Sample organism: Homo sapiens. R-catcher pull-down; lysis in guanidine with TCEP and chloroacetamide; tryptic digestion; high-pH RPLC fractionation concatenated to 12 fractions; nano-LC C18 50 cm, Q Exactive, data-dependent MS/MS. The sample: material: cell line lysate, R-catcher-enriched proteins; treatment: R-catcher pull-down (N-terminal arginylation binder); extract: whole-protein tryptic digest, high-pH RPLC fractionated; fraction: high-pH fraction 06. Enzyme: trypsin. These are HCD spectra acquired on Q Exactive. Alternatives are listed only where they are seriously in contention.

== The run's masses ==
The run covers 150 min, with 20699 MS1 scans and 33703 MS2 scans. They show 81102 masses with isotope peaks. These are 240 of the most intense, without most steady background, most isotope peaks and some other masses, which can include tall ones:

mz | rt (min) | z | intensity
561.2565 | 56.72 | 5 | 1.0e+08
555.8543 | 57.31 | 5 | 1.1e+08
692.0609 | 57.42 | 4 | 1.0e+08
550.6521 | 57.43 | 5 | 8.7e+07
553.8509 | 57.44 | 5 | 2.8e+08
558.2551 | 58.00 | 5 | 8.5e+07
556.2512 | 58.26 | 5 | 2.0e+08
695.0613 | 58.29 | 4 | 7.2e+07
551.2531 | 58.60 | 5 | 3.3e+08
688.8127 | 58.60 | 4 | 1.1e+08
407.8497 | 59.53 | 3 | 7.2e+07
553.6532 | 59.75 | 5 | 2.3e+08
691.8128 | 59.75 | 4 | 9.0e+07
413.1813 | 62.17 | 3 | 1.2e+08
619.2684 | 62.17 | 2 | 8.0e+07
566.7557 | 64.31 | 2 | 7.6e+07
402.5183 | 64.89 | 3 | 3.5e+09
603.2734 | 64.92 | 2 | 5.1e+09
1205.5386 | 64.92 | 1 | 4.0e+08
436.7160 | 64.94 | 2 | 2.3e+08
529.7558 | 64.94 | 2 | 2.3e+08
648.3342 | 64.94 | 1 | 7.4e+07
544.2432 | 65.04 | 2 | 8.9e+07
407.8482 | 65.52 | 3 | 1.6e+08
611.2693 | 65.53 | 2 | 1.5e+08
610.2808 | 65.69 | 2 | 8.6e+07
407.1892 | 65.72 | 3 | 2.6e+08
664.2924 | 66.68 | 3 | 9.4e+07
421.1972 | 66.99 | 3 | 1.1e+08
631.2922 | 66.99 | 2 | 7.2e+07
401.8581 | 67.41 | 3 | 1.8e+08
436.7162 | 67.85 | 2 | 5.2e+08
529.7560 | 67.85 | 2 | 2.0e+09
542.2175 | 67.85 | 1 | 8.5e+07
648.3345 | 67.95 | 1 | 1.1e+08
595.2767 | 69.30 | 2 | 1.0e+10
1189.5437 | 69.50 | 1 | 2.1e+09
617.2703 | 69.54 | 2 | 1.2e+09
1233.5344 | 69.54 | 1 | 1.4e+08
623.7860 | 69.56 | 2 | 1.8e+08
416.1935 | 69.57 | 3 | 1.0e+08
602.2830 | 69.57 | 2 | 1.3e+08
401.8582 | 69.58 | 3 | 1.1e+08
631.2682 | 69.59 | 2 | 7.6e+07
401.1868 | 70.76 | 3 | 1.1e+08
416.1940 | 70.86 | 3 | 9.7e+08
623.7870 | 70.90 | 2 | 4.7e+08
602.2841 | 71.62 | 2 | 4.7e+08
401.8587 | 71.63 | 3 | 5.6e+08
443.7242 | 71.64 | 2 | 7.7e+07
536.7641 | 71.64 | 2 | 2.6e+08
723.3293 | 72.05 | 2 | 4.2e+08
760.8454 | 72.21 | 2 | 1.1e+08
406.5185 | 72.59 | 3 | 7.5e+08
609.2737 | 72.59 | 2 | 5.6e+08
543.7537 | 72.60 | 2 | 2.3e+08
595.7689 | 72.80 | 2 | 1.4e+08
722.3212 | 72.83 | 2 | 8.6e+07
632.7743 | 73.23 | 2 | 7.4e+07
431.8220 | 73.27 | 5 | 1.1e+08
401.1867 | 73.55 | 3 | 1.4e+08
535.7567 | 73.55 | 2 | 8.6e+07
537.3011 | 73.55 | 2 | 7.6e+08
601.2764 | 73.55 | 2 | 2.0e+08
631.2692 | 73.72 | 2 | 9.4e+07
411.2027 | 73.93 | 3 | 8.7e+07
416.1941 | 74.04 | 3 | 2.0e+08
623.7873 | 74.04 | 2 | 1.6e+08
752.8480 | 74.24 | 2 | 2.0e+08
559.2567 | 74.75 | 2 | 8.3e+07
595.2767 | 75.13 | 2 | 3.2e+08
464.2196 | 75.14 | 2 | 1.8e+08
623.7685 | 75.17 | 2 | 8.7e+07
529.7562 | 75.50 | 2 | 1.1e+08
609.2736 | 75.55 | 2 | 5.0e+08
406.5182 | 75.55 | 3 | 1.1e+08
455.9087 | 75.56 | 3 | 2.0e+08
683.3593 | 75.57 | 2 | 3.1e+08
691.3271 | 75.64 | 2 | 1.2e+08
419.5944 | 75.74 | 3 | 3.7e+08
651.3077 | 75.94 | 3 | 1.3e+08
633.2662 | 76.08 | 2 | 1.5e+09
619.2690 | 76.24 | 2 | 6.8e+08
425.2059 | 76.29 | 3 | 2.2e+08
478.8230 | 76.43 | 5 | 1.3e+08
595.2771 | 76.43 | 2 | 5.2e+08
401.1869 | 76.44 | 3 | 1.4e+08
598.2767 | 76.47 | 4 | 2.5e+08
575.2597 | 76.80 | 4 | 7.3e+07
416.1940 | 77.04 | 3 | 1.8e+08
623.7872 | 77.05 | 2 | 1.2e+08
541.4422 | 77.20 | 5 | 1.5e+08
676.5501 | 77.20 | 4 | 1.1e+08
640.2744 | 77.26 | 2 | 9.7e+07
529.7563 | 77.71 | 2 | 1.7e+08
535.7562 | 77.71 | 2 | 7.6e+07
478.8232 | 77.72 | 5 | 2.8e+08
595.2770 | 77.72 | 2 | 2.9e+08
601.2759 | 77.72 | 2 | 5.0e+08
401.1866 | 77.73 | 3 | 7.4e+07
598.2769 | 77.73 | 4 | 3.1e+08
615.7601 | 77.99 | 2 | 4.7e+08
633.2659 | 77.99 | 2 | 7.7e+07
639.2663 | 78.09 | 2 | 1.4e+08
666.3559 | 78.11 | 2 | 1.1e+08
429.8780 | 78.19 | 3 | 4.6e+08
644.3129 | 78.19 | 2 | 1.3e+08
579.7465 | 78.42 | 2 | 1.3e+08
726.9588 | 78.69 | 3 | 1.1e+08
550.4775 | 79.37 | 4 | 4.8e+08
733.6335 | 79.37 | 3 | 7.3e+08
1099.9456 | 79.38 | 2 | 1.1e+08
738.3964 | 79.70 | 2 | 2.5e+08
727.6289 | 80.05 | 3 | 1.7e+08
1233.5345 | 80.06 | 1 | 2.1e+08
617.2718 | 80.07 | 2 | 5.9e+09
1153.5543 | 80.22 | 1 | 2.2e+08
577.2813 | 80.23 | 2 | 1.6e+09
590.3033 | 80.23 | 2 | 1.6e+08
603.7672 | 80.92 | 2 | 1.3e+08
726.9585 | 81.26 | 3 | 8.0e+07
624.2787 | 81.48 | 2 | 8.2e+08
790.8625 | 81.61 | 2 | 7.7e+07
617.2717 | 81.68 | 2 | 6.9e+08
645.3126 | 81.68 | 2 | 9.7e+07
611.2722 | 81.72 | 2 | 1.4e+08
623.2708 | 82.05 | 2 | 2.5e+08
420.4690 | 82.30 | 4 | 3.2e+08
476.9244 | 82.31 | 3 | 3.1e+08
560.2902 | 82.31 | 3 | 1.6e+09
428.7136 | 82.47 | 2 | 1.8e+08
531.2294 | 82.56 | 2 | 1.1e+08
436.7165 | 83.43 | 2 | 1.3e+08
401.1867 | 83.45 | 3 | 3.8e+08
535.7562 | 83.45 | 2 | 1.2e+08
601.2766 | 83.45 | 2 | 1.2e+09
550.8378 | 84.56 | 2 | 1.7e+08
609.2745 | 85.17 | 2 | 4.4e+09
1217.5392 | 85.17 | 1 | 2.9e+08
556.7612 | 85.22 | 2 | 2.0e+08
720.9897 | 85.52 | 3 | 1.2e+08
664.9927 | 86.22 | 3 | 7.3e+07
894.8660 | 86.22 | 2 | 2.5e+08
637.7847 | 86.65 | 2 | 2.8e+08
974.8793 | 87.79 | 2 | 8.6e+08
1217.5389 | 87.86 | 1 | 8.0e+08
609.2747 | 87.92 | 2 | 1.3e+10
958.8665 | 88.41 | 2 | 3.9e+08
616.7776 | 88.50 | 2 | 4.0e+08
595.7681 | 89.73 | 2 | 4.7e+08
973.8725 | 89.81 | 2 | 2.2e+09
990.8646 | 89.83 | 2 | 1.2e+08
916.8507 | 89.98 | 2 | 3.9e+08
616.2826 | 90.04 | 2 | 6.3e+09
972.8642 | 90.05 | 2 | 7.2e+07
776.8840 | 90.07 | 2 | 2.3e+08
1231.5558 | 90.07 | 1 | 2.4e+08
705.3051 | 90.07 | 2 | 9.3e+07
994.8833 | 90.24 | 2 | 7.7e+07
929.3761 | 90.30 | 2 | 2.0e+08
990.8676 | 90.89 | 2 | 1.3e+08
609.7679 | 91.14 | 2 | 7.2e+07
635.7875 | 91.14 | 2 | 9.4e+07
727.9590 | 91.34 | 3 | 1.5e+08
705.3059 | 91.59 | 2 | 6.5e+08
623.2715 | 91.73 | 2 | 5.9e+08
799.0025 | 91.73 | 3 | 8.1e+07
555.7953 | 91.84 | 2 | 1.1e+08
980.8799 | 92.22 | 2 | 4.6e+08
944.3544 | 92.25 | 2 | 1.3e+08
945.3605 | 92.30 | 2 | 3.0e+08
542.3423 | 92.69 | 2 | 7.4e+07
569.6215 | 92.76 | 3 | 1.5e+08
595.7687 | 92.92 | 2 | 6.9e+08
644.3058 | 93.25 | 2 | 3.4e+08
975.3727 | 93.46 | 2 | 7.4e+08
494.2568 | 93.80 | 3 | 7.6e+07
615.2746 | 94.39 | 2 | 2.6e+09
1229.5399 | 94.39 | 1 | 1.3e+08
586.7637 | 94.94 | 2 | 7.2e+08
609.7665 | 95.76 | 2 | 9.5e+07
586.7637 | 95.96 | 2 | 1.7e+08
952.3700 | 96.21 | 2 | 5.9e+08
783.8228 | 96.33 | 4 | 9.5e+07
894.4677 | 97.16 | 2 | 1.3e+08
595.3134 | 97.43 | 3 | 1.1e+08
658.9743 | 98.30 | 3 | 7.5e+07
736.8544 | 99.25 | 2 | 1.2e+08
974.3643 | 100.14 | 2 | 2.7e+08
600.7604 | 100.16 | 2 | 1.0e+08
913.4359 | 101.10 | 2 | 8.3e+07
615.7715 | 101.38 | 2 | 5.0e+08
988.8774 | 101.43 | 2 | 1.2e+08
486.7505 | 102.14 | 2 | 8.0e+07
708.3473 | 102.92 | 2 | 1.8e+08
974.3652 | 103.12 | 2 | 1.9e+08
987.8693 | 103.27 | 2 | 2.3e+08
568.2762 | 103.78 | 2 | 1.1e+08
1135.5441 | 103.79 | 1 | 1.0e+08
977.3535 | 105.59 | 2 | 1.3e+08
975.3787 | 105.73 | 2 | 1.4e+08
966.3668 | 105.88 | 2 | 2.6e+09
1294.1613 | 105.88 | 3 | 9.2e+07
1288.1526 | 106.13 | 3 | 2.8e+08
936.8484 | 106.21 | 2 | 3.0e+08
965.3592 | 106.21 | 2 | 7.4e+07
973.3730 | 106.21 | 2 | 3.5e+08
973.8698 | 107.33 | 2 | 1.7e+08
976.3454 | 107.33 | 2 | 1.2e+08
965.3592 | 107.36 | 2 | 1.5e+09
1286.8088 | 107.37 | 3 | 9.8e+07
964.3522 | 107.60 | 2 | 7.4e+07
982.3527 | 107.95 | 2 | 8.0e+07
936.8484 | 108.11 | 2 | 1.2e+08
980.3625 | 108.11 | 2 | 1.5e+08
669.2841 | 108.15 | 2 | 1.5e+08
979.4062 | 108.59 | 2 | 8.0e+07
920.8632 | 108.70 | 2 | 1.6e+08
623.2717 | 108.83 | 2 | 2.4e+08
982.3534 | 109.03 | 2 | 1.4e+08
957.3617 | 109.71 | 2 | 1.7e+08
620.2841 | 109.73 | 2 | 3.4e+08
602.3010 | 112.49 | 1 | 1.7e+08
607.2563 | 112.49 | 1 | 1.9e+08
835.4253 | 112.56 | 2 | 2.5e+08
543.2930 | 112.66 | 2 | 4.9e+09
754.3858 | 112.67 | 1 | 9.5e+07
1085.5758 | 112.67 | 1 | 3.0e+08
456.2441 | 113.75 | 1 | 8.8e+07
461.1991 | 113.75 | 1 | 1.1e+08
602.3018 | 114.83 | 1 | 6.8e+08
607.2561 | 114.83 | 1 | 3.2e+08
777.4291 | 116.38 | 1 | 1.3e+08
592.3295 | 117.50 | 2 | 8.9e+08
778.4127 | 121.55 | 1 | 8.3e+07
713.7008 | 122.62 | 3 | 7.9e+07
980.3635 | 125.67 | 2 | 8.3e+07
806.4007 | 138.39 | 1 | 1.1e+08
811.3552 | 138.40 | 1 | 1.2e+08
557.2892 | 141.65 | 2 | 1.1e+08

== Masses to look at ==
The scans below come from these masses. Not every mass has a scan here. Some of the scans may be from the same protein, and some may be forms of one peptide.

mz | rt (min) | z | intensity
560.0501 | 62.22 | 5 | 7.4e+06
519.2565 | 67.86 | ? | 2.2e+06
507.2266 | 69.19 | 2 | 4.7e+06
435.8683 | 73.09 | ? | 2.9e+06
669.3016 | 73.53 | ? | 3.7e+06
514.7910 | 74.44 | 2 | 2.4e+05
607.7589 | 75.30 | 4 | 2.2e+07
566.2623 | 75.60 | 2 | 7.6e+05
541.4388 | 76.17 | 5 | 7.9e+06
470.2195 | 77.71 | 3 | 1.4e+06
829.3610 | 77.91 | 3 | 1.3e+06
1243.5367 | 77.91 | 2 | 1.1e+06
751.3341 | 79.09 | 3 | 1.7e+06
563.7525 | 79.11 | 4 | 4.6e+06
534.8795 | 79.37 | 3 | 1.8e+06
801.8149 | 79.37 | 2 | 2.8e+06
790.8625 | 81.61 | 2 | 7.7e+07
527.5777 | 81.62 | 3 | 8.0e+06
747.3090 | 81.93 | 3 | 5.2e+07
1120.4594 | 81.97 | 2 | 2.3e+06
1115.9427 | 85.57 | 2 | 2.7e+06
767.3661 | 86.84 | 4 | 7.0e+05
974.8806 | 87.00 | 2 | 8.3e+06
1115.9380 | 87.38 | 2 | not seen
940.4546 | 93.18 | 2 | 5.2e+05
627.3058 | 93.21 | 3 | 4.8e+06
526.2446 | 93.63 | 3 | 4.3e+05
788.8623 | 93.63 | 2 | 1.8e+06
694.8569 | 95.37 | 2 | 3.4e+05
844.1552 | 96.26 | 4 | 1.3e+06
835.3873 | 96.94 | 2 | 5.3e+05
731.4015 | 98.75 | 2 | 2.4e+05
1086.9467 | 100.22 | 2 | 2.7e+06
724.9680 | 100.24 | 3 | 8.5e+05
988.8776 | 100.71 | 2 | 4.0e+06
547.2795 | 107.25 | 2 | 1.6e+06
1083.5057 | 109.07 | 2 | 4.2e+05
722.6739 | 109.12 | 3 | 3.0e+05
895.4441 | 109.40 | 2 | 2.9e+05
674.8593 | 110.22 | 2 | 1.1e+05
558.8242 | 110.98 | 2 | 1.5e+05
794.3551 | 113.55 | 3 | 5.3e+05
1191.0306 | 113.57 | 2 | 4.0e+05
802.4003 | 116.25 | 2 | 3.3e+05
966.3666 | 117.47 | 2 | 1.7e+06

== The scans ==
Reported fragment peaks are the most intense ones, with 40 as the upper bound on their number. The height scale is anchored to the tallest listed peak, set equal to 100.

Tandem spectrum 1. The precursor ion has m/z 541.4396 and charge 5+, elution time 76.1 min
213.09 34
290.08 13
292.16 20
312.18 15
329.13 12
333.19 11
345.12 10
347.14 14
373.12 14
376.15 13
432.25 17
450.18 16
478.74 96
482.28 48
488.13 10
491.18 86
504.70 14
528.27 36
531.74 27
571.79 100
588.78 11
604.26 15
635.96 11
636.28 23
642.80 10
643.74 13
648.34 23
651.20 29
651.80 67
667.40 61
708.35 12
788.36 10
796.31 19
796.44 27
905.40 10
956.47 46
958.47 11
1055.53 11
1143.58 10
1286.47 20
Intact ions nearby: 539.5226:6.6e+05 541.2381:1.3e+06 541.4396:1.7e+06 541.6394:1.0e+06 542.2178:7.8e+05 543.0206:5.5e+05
Assigned peaks: 312.18: y2 +HR; 482.28: y4 +GL; 667.40: y6 +GK; 796.44: y7 +E; 956.47: y8 +C(+57.02); 478.74: y8++; 1055.53: y9 +V; 528.27: y9++; 571.79: y10++ +S; 651.80: y11++ +C(+57.02); 708.35: y12++ +L; 635.96: y16+++; 292.16: b2 +YK; 642.80: y11-H2O++; 213.09: internal PD; 290.08: internal C(+57.02)E; 329.13: internal C(+57.02)SV-H2O; 347.14: internal C(+57.02)SV; 373.12: internal C(+57.02)PD; 376.15: internal PDY; 491.18: internal PDYD; 604.26: internal PDYDL
Match: YKC(+57.02)SVC(+57.02)PDYDLC(+57.02)SVC(+57.02)EGKGLHR (99%)
Protein: Sequestosome-1 (SQSTM1, Q13501)

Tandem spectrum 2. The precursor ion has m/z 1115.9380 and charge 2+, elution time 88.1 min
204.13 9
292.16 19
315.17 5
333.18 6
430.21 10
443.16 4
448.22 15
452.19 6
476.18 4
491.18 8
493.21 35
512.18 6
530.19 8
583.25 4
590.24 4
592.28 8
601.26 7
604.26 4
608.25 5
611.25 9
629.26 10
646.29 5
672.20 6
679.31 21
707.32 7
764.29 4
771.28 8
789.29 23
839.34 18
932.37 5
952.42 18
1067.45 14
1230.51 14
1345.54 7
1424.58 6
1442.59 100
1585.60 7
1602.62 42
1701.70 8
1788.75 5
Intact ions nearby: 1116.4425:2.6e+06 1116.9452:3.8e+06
Assigned peaks: 204.13: y2 +GK; 333.18: y3 +E; 493.21: y4 +C(+57.02); 592.28: y5 +V; 679.31: y6 +S; 839.34: y7 +C(+57.02); 952.42: y8 +L; 1067.45: y9 +D; 1230.51: y10 +Y; 1345.54: y11 +D; 1442.59: y12 +P; 1602.62: y13 +C(+57.02); 1701.70: y14 +V; 292.16: b2 +YK; 443.16: b3 +C(+47.98); 530.19: b4 +S; 629.26: b5 +V; 789.29: b6 +C(+57.02); 315.17: y3-H2O; 476.18: y4-NH3; 1424.58: y12-H2O; 1585.60: y13-NH3; 512.18: b4-H2O; 611.25: b5-H2O; 771.28: b6-H2O; 601.26: a5; 491.18: internal PDYD; 604.26: internal PDYDL; 764.29: internal PDYDLC(+57.02)
Match: YKC(+47.98)SVC(+57.02)PDYDLC(+57.02)SVC(+57.02)EGK (85%)
Protein: Sequestosome-1 (SQSTM1, Q13501)

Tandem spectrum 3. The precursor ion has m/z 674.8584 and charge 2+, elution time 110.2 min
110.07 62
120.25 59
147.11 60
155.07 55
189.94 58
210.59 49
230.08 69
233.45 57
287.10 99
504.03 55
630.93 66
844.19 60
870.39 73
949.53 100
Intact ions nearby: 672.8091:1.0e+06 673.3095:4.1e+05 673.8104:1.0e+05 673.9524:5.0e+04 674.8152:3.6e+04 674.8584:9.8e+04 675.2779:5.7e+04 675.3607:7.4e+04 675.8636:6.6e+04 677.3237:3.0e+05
Assigned peaks: 147.11: y1 +K; 949.53: y8; 230.08: b2 +DN; 287.10: b3 +G
Match: DNGINLVDYVVK (90%)
Protein: Formin-1 (FMN1, Q68DA7)

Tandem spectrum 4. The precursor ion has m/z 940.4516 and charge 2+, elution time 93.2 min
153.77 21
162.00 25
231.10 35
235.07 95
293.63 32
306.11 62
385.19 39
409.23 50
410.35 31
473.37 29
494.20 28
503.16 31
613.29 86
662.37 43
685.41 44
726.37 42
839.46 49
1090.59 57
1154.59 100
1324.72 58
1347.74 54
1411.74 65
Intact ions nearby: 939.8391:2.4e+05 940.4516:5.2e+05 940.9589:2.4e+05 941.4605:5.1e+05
Assigned peaks: 409.23: y3 +PHR; 613.29: y5 +GM(+15.99); 726.37: y6 +I; 839.46: y7 +I; 1154.59: y10 +TDV; 1324.72: y12 +GI; 1411.74: y13 +S; 235.07: b2 +M(+15.99)S; 306.11: b3 +A; 662.37: y6-CH4SO; 1347.74: y13-CH4SO
Match: M(+15.99)SAYSGITDVIIGM(+15.99)PHR (99%)
Protein: 2-oxoadipate dehydrogenase complex component E1 (DHTKD1, Q96HY7)

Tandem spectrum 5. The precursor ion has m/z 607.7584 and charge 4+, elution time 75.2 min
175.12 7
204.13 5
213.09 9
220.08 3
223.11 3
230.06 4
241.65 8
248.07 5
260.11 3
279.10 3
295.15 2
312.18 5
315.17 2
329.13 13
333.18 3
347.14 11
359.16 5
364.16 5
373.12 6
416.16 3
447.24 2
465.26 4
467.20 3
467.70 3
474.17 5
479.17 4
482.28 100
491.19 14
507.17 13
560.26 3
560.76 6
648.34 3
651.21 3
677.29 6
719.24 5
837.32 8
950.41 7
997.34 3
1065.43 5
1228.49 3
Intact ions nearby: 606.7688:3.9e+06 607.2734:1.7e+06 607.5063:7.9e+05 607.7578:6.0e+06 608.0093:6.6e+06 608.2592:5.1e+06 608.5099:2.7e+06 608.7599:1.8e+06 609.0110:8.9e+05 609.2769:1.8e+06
Assigned peaks: no assignments
Match: no peptide assigned

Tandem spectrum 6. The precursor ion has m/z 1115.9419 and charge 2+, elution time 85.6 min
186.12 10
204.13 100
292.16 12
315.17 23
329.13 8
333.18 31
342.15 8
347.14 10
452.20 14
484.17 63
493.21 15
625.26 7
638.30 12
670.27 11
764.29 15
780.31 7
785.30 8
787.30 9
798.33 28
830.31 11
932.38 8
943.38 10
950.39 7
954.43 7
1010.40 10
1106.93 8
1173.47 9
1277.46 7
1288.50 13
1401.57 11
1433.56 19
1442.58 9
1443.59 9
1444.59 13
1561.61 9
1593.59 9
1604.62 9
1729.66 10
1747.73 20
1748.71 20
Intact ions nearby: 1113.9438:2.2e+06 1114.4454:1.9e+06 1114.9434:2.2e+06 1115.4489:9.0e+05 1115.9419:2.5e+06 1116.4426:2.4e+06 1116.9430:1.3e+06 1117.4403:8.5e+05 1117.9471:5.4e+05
The same precursor as scan 2, but 3 min earlier. A modification may sit on another residue here, which would move the fragments between the two sites. The peaks in common include scan 2's b2, y2 and y3.
Assigned peaks: 204.13: y2 +GK; 333.18: y3 +E; 484.17: y4 +C(+47.98); 670.27: y6 +SV; 830.31: y7 +C(+57.02); 943.38: y8 +L; 1433.56: y12; 1593.59: y13 +C(+57.02); 292.16: b2 +YK; 452.20: b3 +C(+57.02); 638.30: b5 +SV; 798.33: b6 +C(+57.02); 1010.40: b8 +PD; 1173.47: b9 +Y; 1288.50: b10 +D; 1401.57: b11 +L; 1561.61: b12 +C(+57.02); 1747.73: b14 +SV; 186.12: y2-H2O; 315.17: y3-H2O; 780.31: b6-H2O; 1106.93: precursor-H2O++; 329.13: internal C(+57.02)SV-H2O; 347.14: internal C(+57.02)SV; 764.29: internal PDYDLC(+57.02)
Match: YKC(+57.02)SVC(+57.02)PDYDLC(+57.02)SVC(+47.98)EGK (90%)
Protein: Sequestosome-1 (SQSTM1, Q13501)

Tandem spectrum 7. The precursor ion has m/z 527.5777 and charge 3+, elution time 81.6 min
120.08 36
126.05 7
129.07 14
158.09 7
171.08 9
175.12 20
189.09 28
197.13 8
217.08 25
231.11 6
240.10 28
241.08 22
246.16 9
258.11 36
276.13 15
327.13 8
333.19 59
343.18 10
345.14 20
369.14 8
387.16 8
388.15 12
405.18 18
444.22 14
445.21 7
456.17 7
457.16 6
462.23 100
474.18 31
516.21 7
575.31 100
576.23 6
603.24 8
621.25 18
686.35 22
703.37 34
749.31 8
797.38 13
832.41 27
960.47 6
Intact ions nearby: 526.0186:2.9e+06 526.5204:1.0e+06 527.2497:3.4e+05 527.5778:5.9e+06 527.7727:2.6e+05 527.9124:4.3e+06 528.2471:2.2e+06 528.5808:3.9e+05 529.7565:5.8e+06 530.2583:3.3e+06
Assigned peaks: 175.12: y1 +R; 246.16: y2 +A; 333.19: y3 +S; 462.23: y4 +E; 575.31: y5 +L; 703.37: y6 +Q; 832.41: y7 +E; 960.47: y8 +Q; 217.08: b2 +SE; 345.14: b3 +Q; 474.18: b4 +E; 621.25: b5 +F; 749.31: b6 +Q; 158.09: y1-NH3; 444.22: y4-H2O; 686.35: y6-NH3; 343.18: y6-H2O++; 327.13: b3-H2O; 456.17: b4-H2O; 457.16: b4-NH3; 603.24: b5-H2O; 189.09: a2; 240.10: internal EQ-H2O; 258.11: internal EQ; 276.13: internal FQ; 387.16: internal QEF-H2O; 405.18: internal QEF; 120.08: imm F
Match: SEQEFQEQLESAR (99%)
Protein: Methylcrotonoyl-CoA carboxylase subunit alpha, mitochondrial (MCCC1, Q96RQ3)

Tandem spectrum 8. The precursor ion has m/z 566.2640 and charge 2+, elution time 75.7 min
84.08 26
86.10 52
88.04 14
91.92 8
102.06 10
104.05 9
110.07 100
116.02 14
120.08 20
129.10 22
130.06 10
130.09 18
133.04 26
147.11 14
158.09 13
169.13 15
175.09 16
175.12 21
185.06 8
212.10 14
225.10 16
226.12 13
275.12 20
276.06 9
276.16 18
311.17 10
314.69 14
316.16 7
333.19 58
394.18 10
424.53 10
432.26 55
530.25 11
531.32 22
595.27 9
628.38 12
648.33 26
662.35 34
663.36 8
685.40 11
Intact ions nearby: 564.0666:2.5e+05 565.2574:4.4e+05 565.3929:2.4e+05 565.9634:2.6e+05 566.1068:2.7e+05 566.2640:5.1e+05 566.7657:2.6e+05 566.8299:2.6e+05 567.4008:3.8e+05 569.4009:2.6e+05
Assigned peaks: 175.12: y1 +R; 276.16: y2 +T; 333.19: y3 +G; 432.26: y4 +V; 531.32: y5 +V; 628.38: y6 +P; 314.69: y6++; 685.40: y7 +G; 158.09: y1-NH3; 316.16: y3-NH3; 88.04: a1; 133.04: imm C(cam)
Match: DGC(+57.02)NGPVVGTR (99%)
Protein: Sequestosome-1 (SQSTM1, Q13501)

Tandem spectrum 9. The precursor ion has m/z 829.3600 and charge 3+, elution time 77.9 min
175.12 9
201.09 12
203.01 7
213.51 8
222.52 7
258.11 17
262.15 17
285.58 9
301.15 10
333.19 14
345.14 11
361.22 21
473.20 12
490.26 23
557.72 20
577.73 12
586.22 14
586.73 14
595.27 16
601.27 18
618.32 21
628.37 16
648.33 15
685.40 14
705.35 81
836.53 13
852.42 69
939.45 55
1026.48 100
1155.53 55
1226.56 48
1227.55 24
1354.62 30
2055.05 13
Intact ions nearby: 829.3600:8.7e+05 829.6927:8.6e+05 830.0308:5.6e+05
Assigned peaks: 175.12: y1 +R; 262.15: y2 +S; 361.22: y3 +V; 490.26: y4 +E; 618.32: y5 +Q; 705.35: y6 +S; 852.42: y7 +F; 939.45: y8 +S; 1026.48: y9 +S; 1155.53: y10 +E; 1226.56: y11 +A; 1354.62: y13 +GA; 258.11: b3 +AAD; 345.14: b4 +S; 473.20: b5 +Q; 301.15: y5-NH3++; 201.09: internal AE
Match: AADSQNSGEGNTGAAESSFSQEVSR (99%)
Protein: Nucleoprotein TPR (TPR, P12270)

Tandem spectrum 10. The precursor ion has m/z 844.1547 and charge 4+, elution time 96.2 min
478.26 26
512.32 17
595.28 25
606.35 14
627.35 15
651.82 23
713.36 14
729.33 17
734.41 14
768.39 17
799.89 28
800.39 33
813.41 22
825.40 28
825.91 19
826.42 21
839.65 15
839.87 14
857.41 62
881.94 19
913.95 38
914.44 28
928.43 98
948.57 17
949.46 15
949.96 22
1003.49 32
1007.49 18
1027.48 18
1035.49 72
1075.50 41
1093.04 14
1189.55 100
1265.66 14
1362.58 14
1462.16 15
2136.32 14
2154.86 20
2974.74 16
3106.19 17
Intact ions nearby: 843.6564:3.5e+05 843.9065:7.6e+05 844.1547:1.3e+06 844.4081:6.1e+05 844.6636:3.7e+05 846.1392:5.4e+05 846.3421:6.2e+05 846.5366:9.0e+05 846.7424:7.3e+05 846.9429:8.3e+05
Assigned peaks: 478.26: y4; 606.35: y5 +K; 734.41: y6 +Q; 799.89: y14++; 857.41: y15++ +D; 913.95: y16++ +L; 949.46: y17++ +A; 1035.49: y19++ +GD; 512.32: b4; 627.35: b5 +D; 813.41: b7 +GE; 928.43: b8 +D; 1075.50: b9 +F; 1189.55: b10 +N; 595.28: b10++; 651.82: b11++ +L; 1003.49: y19-CH4SO++; 729.33: b13-NH3++; 800.39: y14++ isotope; 949.96: y17++ isotope
Match: RLLEDGEDFNLGDALDSSNSM(+15.99)QTIQKTTTR picked at isotope +2 (98%)
Protein: Keratin, type I cytoskeletal 18 (KRT18, P05783) (or a close relative)

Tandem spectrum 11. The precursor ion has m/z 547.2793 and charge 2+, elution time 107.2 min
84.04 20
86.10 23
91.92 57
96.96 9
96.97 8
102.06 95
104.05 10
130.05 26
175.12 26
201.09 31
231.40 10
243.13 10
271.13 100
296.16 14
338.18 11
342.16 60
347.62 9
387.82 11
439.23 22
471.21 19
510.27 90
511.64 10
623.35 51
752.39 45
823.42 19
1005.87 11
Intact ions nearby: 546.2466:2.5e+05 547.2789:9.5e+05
Assigned peaks: 175.12: y1 +R; 338.18: y2 +Y; 439.23: y3 +T; 510.27: y4 +A; 623.35: y5 +I; 752.39: y6 +E; 823.42: y7 +A; 271.13: b2 +(+27.99)-LE; 342.16: b3 +A; 471.21: b4 +E; 243.13: a2; 201.09: internal EA; 84.04: imm E-H2O; 86.10: imm L/I; 102.06: imm E
Match: (+27.99)-LEAEIATYR (90%)
Protein: Keratin, type I cytoskeletal 18 (KRT18, P05783) (or a close relative)

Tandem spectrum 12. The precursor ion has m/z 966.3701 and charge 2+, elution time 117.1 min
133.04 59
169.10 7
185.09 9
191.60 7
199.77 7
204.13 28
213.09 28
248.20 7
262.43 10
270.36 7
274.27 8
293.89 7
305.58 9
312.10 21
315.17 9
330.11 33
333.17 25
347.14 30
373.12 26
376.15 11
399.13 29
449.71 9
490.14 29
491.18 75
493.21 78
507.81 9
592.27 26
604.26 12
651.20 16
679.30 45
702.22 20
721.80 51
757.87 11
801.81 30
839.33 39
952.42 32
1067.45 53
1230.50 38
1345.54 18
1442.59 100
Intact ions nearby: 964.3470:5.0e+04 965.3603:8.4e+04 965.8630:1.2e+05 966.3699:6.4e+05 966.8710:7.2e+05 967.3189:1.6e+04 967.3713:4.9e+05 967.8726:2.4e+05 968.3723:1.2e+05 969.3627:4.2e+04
Against scan 2, the neutral mass is about 299.14 Da lighter. Recurring here: scan 2's y5, y6, y7, y8, y9, y10, y11 and y12.
Assigned peaks: 204.13: y2 +GK; 333.17: y3 +E; 493.21: y4 +C(+57.02); 592.27: y5 +V; 679.30: y6 +S; 839.33: y7 +C(+57.02); 952.42: y8 +L; 1067.45: y9 +D; 1230.50: y10 +Y; 1345.54: y11 +D; 1442.59: y12 +P; 721.80: y12++; 801.81: y13++ +C(+57.02); 330.11: b3 +C(+39.99)SV; 490.14: b4 +C(+57.02); 702.22: b6 +PD; 315.17: y3-H2O; 312.10: b3-H2O; 185.09: internal PD-CO; 213.09: internal PD; 347.14: internal SVC(+57.02); 373.12: internal C(+57.02)PD; 376.15: internal PDY; 491.18: internal PDYD; 604.26: internal PDYDL; 133.04: imm C(cam)
Match: C(+39.99)SVC(+57.02)PDYDLC(+57.02)SVC(+57.02)EGK (70%)
Protein: Sequestosome-1 (SQSTM1, Q13501), if the peptide is right

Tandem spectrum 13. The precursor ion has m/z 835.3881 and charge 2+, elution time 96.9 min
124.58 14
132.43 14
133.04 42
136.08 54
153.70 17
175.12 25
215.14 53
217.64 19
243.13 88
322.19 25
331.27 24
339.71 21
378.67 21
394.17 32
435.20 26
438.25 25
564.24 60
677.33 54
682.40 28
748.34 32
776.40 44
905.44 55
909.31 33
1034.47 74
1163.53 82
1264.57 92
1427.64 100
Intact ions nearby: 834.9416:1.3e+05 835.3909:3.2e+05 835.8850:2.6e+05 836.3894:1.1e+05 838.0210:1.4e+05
Assigned peaks: 175.12: y1 +R; 435.20: y3 +ME; 564.24: y4 +E; 677.33: y5 +L; 776.40: y6 +V; 905.44: y7 +E; 1034.47: y8 +E; 1163.53: y9 +E; 1264.57: y10 +T; 1427.64: y11 +Y; 243.13: b2 +LE; 215.14: a2; 136.08: imm Y
Match: LEYTEEEVLEMER (99%)
Protein: Protein WWC3 (WWC3, Q9ULE0)

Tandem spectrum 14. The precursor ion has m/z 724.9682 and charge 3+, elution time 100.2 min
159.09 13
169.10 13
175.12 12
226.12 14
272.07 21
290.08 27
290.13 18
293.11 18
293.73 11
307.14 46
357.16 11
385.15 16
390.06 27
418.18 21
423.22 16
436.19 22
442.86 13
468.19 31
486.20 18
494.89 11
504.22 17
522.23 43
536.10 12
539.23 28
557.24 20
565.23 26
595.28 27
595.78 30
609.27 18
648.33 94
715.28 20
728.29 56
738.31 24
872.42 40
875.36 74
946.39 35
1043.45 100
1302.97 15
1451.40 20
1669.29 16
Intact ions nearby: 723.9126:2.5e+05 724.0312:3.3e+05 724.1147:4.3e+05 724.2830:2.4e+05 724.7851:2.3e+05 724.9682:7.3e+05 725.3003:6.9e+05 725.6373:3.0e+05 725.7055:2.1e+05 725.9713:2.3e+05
Assigned peaks: 307.14: y2 +C(+57.02)K; 436.19: y3 +E; 565.23: y4 +E; 728.29: y5 +Y; 875.36: y6 +F; 946.39: y7 +A; 1043.45: y8 +P; 522.23: y8++; 290.08: b2 +EC(+57.02); 504.22: b4 +LT; 738.31: b6 +AY; 418.18: y3-H2O; 272.07: b2-H2O; 385.15: b3-H2O; 486.20: b4-H2O; 557.24: b5-H2O; 169.10: internal PA; 293.11: internal YE
Match: EC(+57.02)LTAYYNDPAFYEEC(+57.02)K (99%)
Protein: COX assembly mitochondrial protein homolog (CMC1, Q7Z7K0)

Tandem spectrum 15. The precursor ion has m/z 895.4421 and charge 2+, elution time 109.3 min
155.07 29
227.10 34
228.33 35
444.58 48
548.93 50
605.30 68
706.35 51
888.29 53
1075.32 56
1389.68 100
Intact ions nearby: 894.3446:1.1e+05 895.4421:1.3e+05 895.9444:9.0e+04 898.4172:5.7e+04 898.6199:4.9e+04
Assigned peaks: 605.30: y5; 706.35: y6 +T; 1389.68: y12; 227.10: internal PE
Match: IGETPELC(+57.02)ALTGPFER (60%)
Protein: tRNA wybutosine-synthesizing protein 4 (LCMT2, O60294), if the peptide is right

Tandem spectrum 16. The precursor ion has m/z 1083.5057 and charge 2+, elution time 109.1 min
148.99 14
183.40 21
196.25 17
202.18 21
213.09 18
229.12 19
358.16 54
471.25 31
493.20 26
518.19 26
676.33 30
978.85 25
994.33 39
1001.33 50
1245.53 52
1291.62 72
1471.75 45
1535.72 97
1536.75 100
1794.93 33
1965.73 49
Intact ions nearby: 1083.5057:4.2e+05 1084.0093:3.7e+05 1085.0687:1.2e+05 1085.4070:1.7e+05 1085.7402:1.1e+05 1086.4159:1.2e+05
Assigned peaks: 1291.62: y11; 1535.72: y13 +PF; 229.12: b2 +VE; 358.16: b3 +E; 471.25: b4 +L; 493.20: y4-NH3; 1471.75: y13-CH4SO
Match: VEELC(+57.02)PFPLDSLQQEM(+15.99)SK (90%)
Protein: 2-oxoadipate dehydrogenase complex component E1 (DHTKD1, Q96HY7)

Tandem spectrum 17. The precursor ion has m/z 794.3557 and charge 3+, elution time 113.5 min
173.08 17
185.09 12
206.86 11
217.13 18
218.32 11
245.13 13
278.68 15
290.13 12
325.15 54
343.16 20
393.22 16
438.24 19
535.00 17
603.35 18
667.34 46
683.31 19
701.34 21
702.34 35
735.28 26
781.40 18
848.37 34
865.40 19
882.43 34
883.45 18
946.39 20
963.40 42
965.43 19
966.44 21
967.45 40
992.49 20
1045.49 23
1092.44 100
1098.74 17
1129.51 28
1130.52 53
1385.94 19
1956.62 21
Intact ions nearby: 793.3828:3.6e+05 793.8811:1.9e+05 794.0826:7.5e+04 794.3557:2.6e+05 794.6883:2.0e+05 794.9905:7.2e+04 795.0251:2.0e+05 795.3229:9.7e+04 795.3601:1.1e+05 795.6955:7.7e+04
Assigned peaks: 667.34: y5; 781.40: y6 +N; 882.43: y7 +T; 1045.49: y8 +Y; 735.28: b6; 848.37: b7 +L; 963.40: b8 +D; 1092.44: b9 +E; 603.35: y5-CH4SO; 865.40: y7-NH3; 701.34: y11-NH3++
Match: (-17.03)-QWGHNELDEPFYTNPIM(+15.99)YK (90%)
Protein: 2-oxoadipate dehydrogenase complex component E1 (DHTKD1, Q96HY7)

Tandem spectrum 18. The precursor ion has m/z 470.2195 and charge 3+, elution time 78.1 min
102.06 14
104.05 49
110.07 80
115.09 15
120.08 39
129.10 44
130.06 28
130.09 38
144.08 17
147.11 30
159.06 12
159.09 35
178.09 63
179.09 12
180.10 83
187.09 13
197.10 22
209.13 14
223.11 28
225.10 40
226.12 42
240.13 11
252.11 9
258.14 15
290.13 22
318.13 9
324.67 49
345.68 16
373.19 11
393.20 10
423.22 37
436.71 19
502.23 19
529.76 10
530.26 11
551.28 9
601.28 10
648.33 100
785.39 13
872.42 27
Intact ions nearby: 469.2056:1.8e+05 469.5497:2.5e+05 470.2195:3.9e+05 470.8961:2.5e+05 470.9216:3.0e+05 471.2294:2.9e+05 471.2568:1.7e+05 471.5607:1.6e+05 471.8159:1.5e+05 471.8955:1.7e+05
Assigned peaks: 147.11: y1 +K; 785.39: b7; 393.20: b7++; 872.42: b8 +S; 436.71: b8++; 502.23: b9++ +M; 129.10: y1-H2O; 130.09: y1-NH3; 258.14: y2-H2O; 102.06: a1; 104.05: imm M
Match: EAKEQQASMEEK picked at isotope +1 (35%)
Protein: Nucleoprotein TPR (TPR, P12270), if the peptide is right

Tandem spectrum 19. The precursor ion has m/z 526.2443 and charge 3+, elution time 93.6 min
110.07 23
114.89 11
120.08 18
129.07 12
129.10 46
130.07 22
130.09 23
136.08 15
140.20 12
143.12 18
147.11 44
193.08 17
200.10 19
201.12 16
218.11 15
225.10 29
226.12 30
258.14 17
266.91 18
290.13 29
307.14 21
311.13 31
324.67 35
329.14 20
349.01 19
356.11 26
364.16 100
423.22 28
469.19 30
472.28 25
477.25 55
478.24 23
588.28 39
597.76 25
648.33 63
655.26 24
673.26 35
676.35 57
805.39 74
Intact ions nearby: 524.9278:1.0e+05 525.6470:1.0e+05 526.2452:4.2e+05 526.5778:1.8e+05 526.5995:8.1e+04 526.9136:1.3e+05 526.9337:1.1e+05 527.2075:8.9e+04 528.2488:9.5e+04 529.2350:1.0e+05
Assigned peaks: 147.11: y1 +K; 307.14: y2 +C(+57.02); 364.16: y3 +G; 477.25: y4 +I; 676.35: y6 +AQ; 805.39: y7 +E; 673.26: b6; 129.10: y1-H2O; 130.09: y1-NH3; 588.28: y5-NH3; 356.11: b3-H2O; 469.19: b4-H2O; 655.26: b6-H2O; 200.10: internal AQ
Match: EEDLDAVEAQIGC(+57.02)K (99%)
Protein: F-box only protein 3 (FBXO3, Q9UK99)

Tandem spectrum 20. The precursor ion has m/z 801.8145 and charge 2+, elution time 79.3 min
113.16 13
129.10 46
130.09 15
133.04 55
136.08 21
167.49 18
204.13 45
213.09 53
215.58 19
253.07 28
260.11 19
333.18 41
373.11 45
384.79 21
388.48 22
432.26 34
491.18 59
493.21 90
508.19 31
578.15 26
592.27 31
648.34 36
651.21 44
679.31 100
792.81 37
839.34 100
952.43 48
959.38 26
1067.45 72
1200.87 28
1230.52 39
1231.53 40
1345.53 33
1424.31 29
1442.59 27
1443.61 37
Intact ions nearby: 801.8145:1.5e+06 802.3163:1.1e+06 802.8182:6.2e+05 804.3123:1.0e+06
Relative to scan 2, this peptide measures about 628.25 Da lighter. The peaks in common include scan 2's y5, y6, y7, y8, y9, y10, y11 and y12.
Assigned peaks: 204.13: y2 +GK; 333.18: y3 +E; 493.21: y4 +C(+57.02); 592.27: y5 +V; 679.31: y6 +S; 839.34: y7 +C(+57.02); 952.43: y8 +L; 1067.45: y9 +D; 1230.52: y10 +Y; 1345.53: y11 +D; 1442.59: y12 +P; 373.11: b3 +C(+57.02)PD; 651.21: b5 +YD; 129.10: y1-H2O; 130.09: y1-NH3; 133.04: a1; 792.81: precursor-H2O++; 213.09: internal PD; 260.11: internal VC(+57.02); 491.18: internal PDYD; 136.08: imm Y; 1231.53: y10 isotope
Match: C(+57.02)PDYDLC(+57.02)SVC(+57.02)EGK (99%)
Protein: Sequestosome-1 (SQSTM1, Q13501)

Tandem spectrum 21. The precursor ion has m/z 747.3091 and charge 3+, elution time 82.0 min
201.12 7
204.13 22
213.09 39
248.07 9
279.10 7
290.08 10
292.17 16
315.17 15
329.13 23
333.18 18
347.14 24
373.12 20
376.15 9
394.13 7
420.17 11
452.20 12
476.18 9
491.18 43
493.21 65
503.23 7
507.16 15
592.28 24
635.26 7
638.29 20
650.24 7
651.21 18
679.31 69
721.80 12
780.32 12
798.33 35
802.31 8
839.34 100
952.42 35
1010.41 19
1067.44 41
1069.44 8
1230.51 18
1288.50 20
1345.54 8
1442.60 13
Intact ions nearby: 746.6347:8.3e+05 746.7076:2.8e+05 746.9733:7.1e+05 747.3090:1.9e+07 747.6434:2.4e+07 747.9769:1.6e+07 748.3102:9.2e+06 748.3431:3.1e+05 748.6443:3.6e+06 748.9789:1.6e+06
Against scan 6, this peptide measures about 9.04 Da heavier. The peaks in common include that scan's b2, b3, b5, b6, b8, b10, y2 and y3. Moved by the same mass: that scan's y4 to 493.21, y6 to 679.31, y7 to 839.34, y8 to 952.42, y12 to 1442.60.
Assigned peaks: 204.13: y2 +GK; 333.18: y3 +E; 493.21: y4 +C(+57.02); 592.28: y5 +V; 679.31: y6 +S; 839.34: y7 +C(+57.02); 420.17: y7++; 952.42: y8 +L; 1067.44: y9 +D; 1230.51: y10 +Y; 1345.54: y11 +D; 1442.60: y12 +P; 721.80: y12++; 292.17: b2 +YK; 452.20: b3 +C(+57.02); 638.29: b5 +SV; 798.33: b6 +C(+57.02); 1010.41: b8 +PD; 1288.50: b10 +YD; 315.17: y3-H2O; 476.18: y4-NH3; 780.32: b6-H2O; 213.09: internal PD; 248.07: internal C(+57.02)S; 279.10: internal DY; 290.08: internal C(+57.02)E; 329.13: internal C(+57.02)SV-H2O; 347.14: internal C(+57.02)SV; 373.12: internal C(+57.02)PD; 376.15: internal PDY; 394.13: internal DYD; 491.18: internal PDYD; 507.16: internal C(+57.02)SVC(+57.02)
Match: YKC(+57.02)SVC(+57.02)PDYDLC(+57.02)SVC(+57.02)EGK (99%)
Protein: Sequestosome-1 (SQSTM1, Q13501)

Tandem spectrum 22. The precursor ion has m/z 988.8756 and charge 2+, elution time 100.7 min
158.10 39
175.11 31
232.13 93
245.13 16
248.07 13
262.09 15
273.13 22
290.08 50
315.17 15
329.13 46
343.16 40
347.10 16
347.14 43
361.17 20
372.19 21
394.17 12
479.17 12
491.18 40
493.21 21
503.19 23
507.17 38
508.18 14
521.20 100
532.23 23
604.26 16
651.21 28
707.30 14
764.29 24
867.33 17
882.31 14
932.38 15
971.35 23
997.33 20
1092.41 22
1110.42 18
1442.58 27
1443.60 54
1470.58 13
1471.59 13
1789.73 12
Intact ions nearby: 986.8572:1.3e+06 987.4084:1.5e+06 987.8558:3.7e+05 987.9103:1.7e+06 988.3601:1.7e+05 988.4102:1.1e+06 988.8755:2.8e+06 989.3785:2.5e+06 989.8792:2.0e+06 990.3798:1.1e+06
Assigned peaks: no assignments
Match: no peptide assigned

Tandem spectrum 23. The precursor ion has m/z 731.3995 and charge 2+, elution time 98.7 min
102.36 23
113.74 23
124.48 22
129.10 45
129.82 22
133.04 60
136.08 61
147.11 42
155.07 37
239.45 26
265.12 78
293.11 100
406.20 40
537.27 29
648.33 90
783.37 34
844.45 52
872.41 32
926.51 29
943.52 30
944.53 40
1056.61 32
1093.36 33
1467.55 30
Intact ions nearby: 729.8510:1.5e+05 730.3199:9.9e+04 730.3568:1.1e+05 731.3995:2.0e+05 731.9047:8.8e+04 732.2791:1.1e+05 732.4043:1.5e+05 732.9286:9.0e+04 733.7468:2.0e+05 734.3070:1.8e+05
Assigned peaks: 147.11: y1 +K; 844.45: y8; 943.52: y9 +V; 1056.61: y10 +I; 293.11: b2 +EY; 406.20: b3 +L; 129.10: y1-H2O; 265.12: a2; 136.08: imm Y
Match: EYLIVAQEALNAK (90%)
Protein: Protein WWC3 (WWC3, Q9ULE0)

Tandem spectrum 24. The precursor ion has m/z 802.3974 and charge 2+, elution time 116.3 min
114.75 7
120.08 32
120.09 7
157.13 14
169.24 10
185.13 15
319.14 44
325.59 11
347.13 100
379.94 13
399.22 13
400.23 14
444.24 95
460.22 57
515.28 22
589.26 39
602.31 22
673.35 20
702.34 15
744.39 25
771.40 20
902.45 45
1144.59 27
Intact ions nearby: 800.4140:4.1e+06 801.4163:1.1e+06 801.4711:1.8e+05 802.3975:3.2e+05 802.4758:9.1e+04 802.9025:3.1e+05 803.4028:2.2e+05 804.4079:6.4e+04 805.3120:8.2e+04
Assigned peaks: 444.24: y4; 515.28: y5 +A; 602.31: y6 +S; 673.35: y7 +A; 744.39: y8 +A; 902.45: y10 +SA; 1144.59: y12 +EL; 347.13: b3 +(+27.99)-GNF; 460.22: b4 +L; 589.26: b5 +E; 702.34: b6 +L; 319.14: a3; 120.08: imm F
Match: (+27.99)-GNFLELSAAASAPAEK (90%)
Protein: von Willebrand factor A domain-containing protein 1 (VWA1, Q6PCB0)

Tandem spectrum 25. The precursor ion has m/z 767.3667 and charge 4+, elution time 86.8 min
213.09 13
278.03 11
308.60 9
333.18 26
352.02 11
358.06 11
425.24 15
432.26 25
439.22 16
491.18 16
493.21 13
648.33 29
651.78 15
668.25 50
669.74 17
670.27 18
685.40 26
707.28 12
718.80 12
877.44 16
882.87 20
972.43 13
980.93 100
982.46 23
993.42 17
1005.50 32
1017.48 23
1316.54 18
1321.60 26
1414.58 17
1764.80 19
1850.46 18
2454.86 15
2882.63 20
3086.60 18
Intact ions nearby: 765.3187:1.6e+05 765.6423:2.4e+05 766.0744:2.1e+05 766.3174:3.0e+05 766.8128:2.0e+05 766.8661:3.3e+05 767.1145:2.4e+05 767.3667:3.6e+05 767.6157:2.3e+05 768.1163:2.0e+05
Assigned peaks: 993.42: y8; 1316.54: y11 +HGE; 882.87: y15++; 980.93: y17++ +PV; 877.44: b9; 439.22: b9++; 1005.50: b11 +AG; 648.33: b20+++; 972.43: y17-NH3++; 425.24: internal PVVE
Match: STSKSIMAAAGVPVVEGYHGEDQSDQC(+57.02)LK picked at isotope +2 (90%)
Protein: Methylcrotonoyl-CoA carboxylase subunit alpha, mitochondrial (MCCC1, Q96RQ3)

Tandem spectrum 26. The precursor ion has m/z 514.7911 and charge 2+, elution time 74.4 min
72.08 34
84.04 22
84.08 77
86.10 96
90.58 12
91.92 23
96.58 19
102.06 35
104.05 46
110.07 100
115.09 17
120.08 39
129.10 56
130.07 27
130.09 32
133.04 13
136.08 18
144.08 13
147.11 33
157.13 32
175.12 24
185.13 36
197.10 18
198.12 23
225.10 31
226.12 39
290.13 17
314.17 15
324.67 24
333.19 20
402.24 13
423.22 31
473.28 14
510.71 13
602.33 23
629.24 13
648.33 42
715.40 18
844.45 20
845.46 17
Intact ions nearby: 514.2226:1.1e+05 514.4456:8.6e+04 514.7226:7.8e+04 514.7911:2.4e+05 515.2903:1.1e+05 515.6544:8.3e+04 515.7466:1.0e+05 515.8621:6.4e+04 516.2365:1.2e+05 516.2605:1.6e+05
Assigned peaks: 175.12: y1 +R; 402.24: y3 +QV; 473.28: y4 +A; 602.33: y5 +E; 715.40: y6 +L; 844.45: y7 +E; 185.13: b2 +LA; 314.17: b3 +E; 157.13: a2; 72.08: imm V; 84.04: imm E-H2O; 86.10: imm L/I; 102.06: imm E
Match: LAELEAQVR (99%)
Protein: Fas-binding factor 1 (FBF1, Q8TES7)

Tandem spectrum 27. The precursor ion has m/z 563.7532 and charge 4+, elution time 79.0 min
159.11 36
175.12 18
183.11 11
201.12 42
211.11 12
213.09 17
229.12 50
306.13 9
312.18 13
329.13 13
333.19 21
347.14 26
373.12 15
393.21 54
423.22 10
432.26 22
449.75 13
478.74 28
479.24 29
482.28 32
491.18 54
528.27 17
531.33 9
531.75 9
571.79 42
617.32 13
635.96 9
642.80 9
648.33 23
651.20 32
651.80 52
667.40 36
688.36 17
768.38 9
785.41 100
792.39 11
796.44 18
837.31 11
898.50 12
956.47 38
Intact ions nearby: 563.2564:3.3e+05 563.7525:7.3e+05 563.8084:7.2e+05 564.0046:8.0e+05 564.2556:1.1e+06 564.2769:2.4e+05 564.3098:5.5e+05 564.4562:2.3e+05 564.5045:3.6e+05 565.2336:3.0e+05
Against scan 1, this peptide measures about 451.18 Da lighter. Recurring here: scan 1's y6, y7, y8, y8++, y9++, y10++, y11++ and y16+++.
Assigned peaks: 175.12: y1 +R; 312.18: y2 +H; 482.28: y4 +GL; 667.40: y6 +GK; 796.44: y7 +E; 956.47: y8 +C(+57.02); 478.74: y8++; 528.27: y9++ +V; 571.79: y10++ +S; 651.80: y11++ +C(+57.02); 635.96: y16+++; 347.14: b3 +SVC(+57.02); 837.31: b7; 642.80: y11-H2O++; 329.13: b3-H2O; 159.11: a2; 201.12: internal DL-CO; 213.09: internal PD; 229.12: internal DL; 373.12: internal C(+57.02)PD; 491.18: internal PDYD; 479.24: y8++ isotope
Match: SVC(+57.02)PDYDLC(+57.02)SVC(+57.02)EGKGLHR (99%)
Protein: Sequestosome-1 (SQSTM1, Q13501)

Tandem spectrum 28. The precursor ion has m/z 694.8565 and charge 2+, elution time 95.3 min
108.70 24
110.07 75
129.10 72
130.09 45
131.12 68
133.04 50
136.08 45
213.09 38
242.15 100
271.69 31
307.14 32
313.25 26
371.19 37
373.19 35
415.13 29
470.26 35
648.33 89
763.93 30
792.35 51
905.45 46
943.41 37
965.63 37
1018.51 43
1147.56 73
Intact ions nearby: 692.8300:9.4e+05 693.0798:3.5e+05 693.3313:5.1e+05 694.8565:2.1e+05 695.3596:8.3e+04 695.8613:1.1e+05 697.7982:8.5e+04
Assigned peaks: 307.14: y2 +C(+57.02)K; 792.35: y6; 905.45: y7 +I; 1018.51: y8 +L; 1147.56: y9 +E; 242.15: b2 +LQ; 371.19: b3 +E; 129.10: y1-H2O; 130.09: y1-NH3; 470.26: internal LIDQ; 133.04: imm C(cam)
Match: LQELIDQLEC(+57.02)K (99%)
Protein: N-terminal EF-hand calcium-binding protein 3 (NECAB3, Q96P71)

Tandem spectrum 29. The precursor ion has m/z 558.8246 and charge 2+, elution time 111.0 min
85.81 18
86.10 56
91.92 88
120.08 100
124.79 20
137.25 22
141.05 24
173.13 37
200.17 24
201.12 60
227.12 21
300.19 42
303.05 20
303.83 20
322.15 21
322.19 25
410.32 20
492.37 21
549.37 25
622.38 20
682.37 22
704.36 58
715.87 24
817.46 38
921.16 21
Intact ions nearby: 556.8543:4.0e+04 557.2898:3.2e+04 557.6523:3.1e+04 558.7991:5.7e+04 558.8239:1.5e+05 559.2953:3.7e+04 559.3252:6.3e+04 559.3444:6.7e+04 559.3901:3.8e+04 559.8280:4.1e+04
Assigned peaks: 322.19: y2 +FR; 704.36: y6; 817.46: y7 +I; 201.12: b2 +SL; 300.19: b3 +V; 173.13: a2; 86.10: imm L/I; 120.08: imm F
Match: SLVIGPLDFR (90%)
Protein: Intermembrane lipid transfer protein VPS13B (VPS13B, Q7Z7G8)

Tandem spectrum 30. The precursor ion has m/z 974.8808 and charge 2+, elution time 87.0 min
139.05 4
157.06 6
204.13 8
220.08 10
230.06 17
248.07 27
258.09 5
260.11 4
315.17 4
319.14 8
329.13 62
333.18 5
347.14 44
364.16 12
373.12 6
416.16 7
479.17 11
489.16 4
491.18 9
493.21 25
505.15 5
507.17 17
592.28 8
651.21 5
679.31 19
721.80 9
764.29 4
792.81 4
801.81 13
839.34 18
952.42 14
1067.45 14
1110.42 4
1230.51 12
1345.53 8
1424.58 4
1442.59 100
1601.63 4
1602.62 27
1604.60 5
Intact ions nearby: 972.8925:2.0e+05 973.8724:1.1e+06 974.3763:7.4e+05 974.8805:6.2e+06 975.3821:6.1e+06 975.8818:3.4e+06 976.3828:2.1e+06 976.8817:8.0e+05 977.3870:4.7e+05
Against scan 21, this peptide measures about 291.16 Da lighter. Recurring here: scan 21's y6, y7, y8, y9, y10, y11, y12 and y12++. Moved by the same mass: that scan's b5 to 347.14 (b3 here), b6 to 507.17 (b4 here).
Assigned peaks: 204.13: y2 +GK; 333.18: y3 +E; 493.21: y4 +C(+57.02); 592.28: y5 +V; 679.31: y6 +S; 839.34: y7 +C(+57.02); 952.42: y8 +L; 1067.45: y9 +D; 1230.51: y10 +Y; 1345.53: y11 +D; 1442.59: y12 +P; 721.80: y12++; 1602.62: y13 +C(+57.02); 801.81: y13++; 248.07: b2 +C(+57.02)S; 347.14: b3 +V; 507.17: b4 +C(+57.02); 1110.42: b9; 315.17: y3-H2O; 1424.58: y12-H2O; 792.81: y13-H2O++; 230.06: b2-H2O; 329.13: b3-H2O; 489.16: b4-H2O; 220.08: a2; 319.14: a3; 479.17: a4; 258.09: internal C(+57.02)P; 260.11: internal VC(+57.02); 373.12: internal C(+57.02)PD; 491.18: internal PDYD; 764.29: internal PDYDLC(+57.02)
Match: C(+57.02)SVC(+57.02)PDYDLC(+57.02)SVC(+57.02)EGK (99%)
Protein: Sequestosome-1 (SQSTM1, Q13501)

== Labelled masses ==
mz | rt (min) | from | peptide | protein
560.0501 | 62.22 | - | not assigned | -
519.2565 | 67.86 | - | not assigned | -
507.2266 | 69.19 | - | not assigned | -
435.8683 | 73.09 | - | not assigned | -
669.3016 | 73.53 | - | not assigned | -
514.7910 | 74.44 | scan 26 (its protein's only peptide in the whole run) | LAELEAQVR | FBF1 (rests on one peptide)
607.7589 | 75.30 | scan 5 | not assigned | -
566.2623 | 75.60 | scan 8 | DGC(+57.02)NGPVVGTR | SQSTM1
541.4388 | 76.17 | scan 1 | YKC(+57.02)SVC(+57.02)PDYDLC(+57.02)SVC(+57.02)EGKGLHR | SQSTM1
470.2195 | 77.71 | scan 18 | EAKEQQASMEEK picked at isotope +1 (only a guess) | TPR, if the peptide is right
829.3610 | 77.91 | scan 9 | AADSQNSGEGNTGAAESSFSQEVSR | TPR
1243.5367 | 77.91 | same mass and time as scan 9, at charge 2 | AADSQNSGEGNTGAAESSFSQEVSR | TPR
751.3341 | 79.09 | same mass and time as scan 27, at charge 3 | SVC(+57.02)PDYDLC(+57.02)SVC(+57.02)EGKGLHR | SQSTM1
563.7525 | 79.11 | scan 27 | SVC(+57.02)PDYDLC(+57.02)SVC(+57.02)EGKGLHR | SQSTM1
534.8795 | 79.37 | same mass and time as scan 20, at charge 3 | C(+57.02)PDYDLC(+57.02)SVC(+57.02)EGK | SQSTM1
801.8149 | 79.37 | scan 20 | C(+57.02)PDYDLC(+57.02)SVC(+57.02)EGK | SQSTM1
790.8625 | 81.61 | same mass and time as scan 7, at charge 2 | SEQEFQEQLESAR | MCCC1
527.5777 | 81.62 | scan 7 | SEQEFQEQLESAR | MCCC1
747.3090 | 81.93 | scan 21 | YKC(+57.02)SVC(+57.02)PDYDLC(+57.02)SVC(+57.02)EGK | SQSTM1
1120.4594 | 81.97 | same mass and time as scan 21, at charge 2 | YKC(+57.02)SVC(+57.02)PDYDLC(+57.02)SVC(+57.02)EGK | SQSTM1
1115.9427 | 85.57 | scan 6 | YKC(+57.02)SVC(+57.02)PDYDLC(+57.02)SVC(+47.98)EGK | SQSTM1
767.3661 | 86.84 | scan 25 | STSKSIMAAAGVPVVEGYHGEDQSDQC(+57.02)LK picked at isotope +2 | MCCC1
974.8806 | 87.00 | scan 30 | C(+57.02)SVC(+57.02)PDYDLC(+57.02)SVC(+57.02)EGK | SQSTM1
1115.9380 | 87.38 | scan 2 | YKC(+47.98)SVC(+57.02)PDYDLC(+57.02)SVC(+57.02)EGK | SQSTM1
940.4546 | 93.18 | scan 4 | M(+15.99)SAYSGITDVIIGM(+15.99)PHR | DHTKD1
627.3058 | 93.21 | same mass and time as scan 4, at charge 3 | M(+15.99)SAYSGITDVIIGM(+15.99)PHR | DHTKD1
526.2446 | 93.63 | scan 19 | EEDLDAVEAQIGC(+57.02)K | FBXO3
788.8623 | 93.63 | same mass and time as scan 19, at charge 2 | EEDLDAVEAQIGC(+57.02)K | FBXO3
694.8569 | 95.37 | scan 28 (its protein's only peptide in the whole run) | LQELIDQLEC(+57.02)K | NECAB3 (rests on one peptide)
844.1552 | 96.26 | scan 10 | RLLEDGEDFNLGDALDSSNSM(+15.99)QTIQKTTTR picked at isotope +2 | KRT18 (or a close relative)
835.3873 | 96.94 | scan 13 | LEYTEEEVLEMER | WWC3
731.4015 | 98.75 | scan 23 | EYLIVAQEALNAK | WWC3
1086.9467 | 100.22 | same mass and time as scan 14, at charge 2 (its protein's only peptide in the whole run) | EC(+57.02)LTAYYNDPAFYEEC(+57.02)K | CMC1 (rests on one peptide)
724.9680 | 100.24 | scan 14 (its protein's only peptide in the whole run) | EC(+57.02)LTAYYNDPAFYEEC(+57.02)K | CMC1 (rests on one peptide)
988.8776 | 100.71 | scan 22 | not assigned | -
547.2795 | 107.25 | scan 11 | (+27.99)-LEAEIATYR | KRT18 (or a close relative)
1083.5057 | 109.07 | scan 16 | VEELC(+57.02)PFPLDSLQQEM(+15.99)SK | DHTKD1
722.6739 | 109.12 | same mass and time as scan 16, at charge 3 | VEELC(+57.02)PFPLDSLQQEM(+15.99)SK | DHTKD1
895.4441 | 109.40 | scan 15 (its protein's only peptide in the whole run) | IGETPELC(+57.02)ALTGPFER (uncertain) | LCMT2, if the peptide is right (rests on one peptide)
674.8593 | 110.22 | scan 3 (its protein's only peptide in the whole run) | DNGINLVDYVVK | FMN1 (rests on one peptide)
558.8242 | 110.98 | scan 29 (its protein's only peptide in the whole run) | SLVIGPLDFR | VPS13B (rests on one peptide)
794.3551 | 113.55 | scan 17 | (-17.03)-QWGHNELDEPFYTNPIM(+15.99)YK | DHTKD1
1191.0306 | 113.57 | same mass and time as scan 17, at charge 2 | (-17.03)-QWGHNELDEPFYTNPIM(+15.99)YK | DHTKD1
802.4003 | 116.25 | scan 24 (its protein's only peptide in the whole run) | (+27.99)-GNFLELSAAASAPAEK | VWA1 (rests on one peptide)
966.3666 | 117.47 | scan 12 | C(+39.99)SVC(+57.02)PDYDLC(+57.02)SVC(+57.02)EGK (uncertain) | SQSTM1, if the peptide is right

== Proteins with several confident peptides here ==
- Scans 1, 2, 6, 8, 20, 21, 27 and 30: 6 peptides of Sequestosome-1 (SQSTM1, Q13501). These scans cover residues 129-161 of its 440 residues. Scan 12 may belong here too.
- Scans 4, 16 and 17: 3 peptides of 2-oxoadipate dehydrogenase complex component E1 (DHTKD1, Q96HY7). These scans cover residues 208-224, 432-450 and 835-852 of its 919 residues.
- Scans 7 and 25: 2 peptides of Methylcrotonoyl-CoA carboxylase subunit alpha, mitochondrial (MCCC1, Q96RQ3). These scans cover residues 164-192 and 220-232 of its 725 residues.
- Scans 10 and 11: 2 peptides of Keratin, type I cytoskeletal 18 (KRT18, P05783). These scans cover residues 373-411 of its 430 residues.
- Scans 13 and 23: 2 peptides of Protein WWC3 (WWC3, Q9ULE0). These scans cover residues 151-163 and 912-924 of its 1216 residues.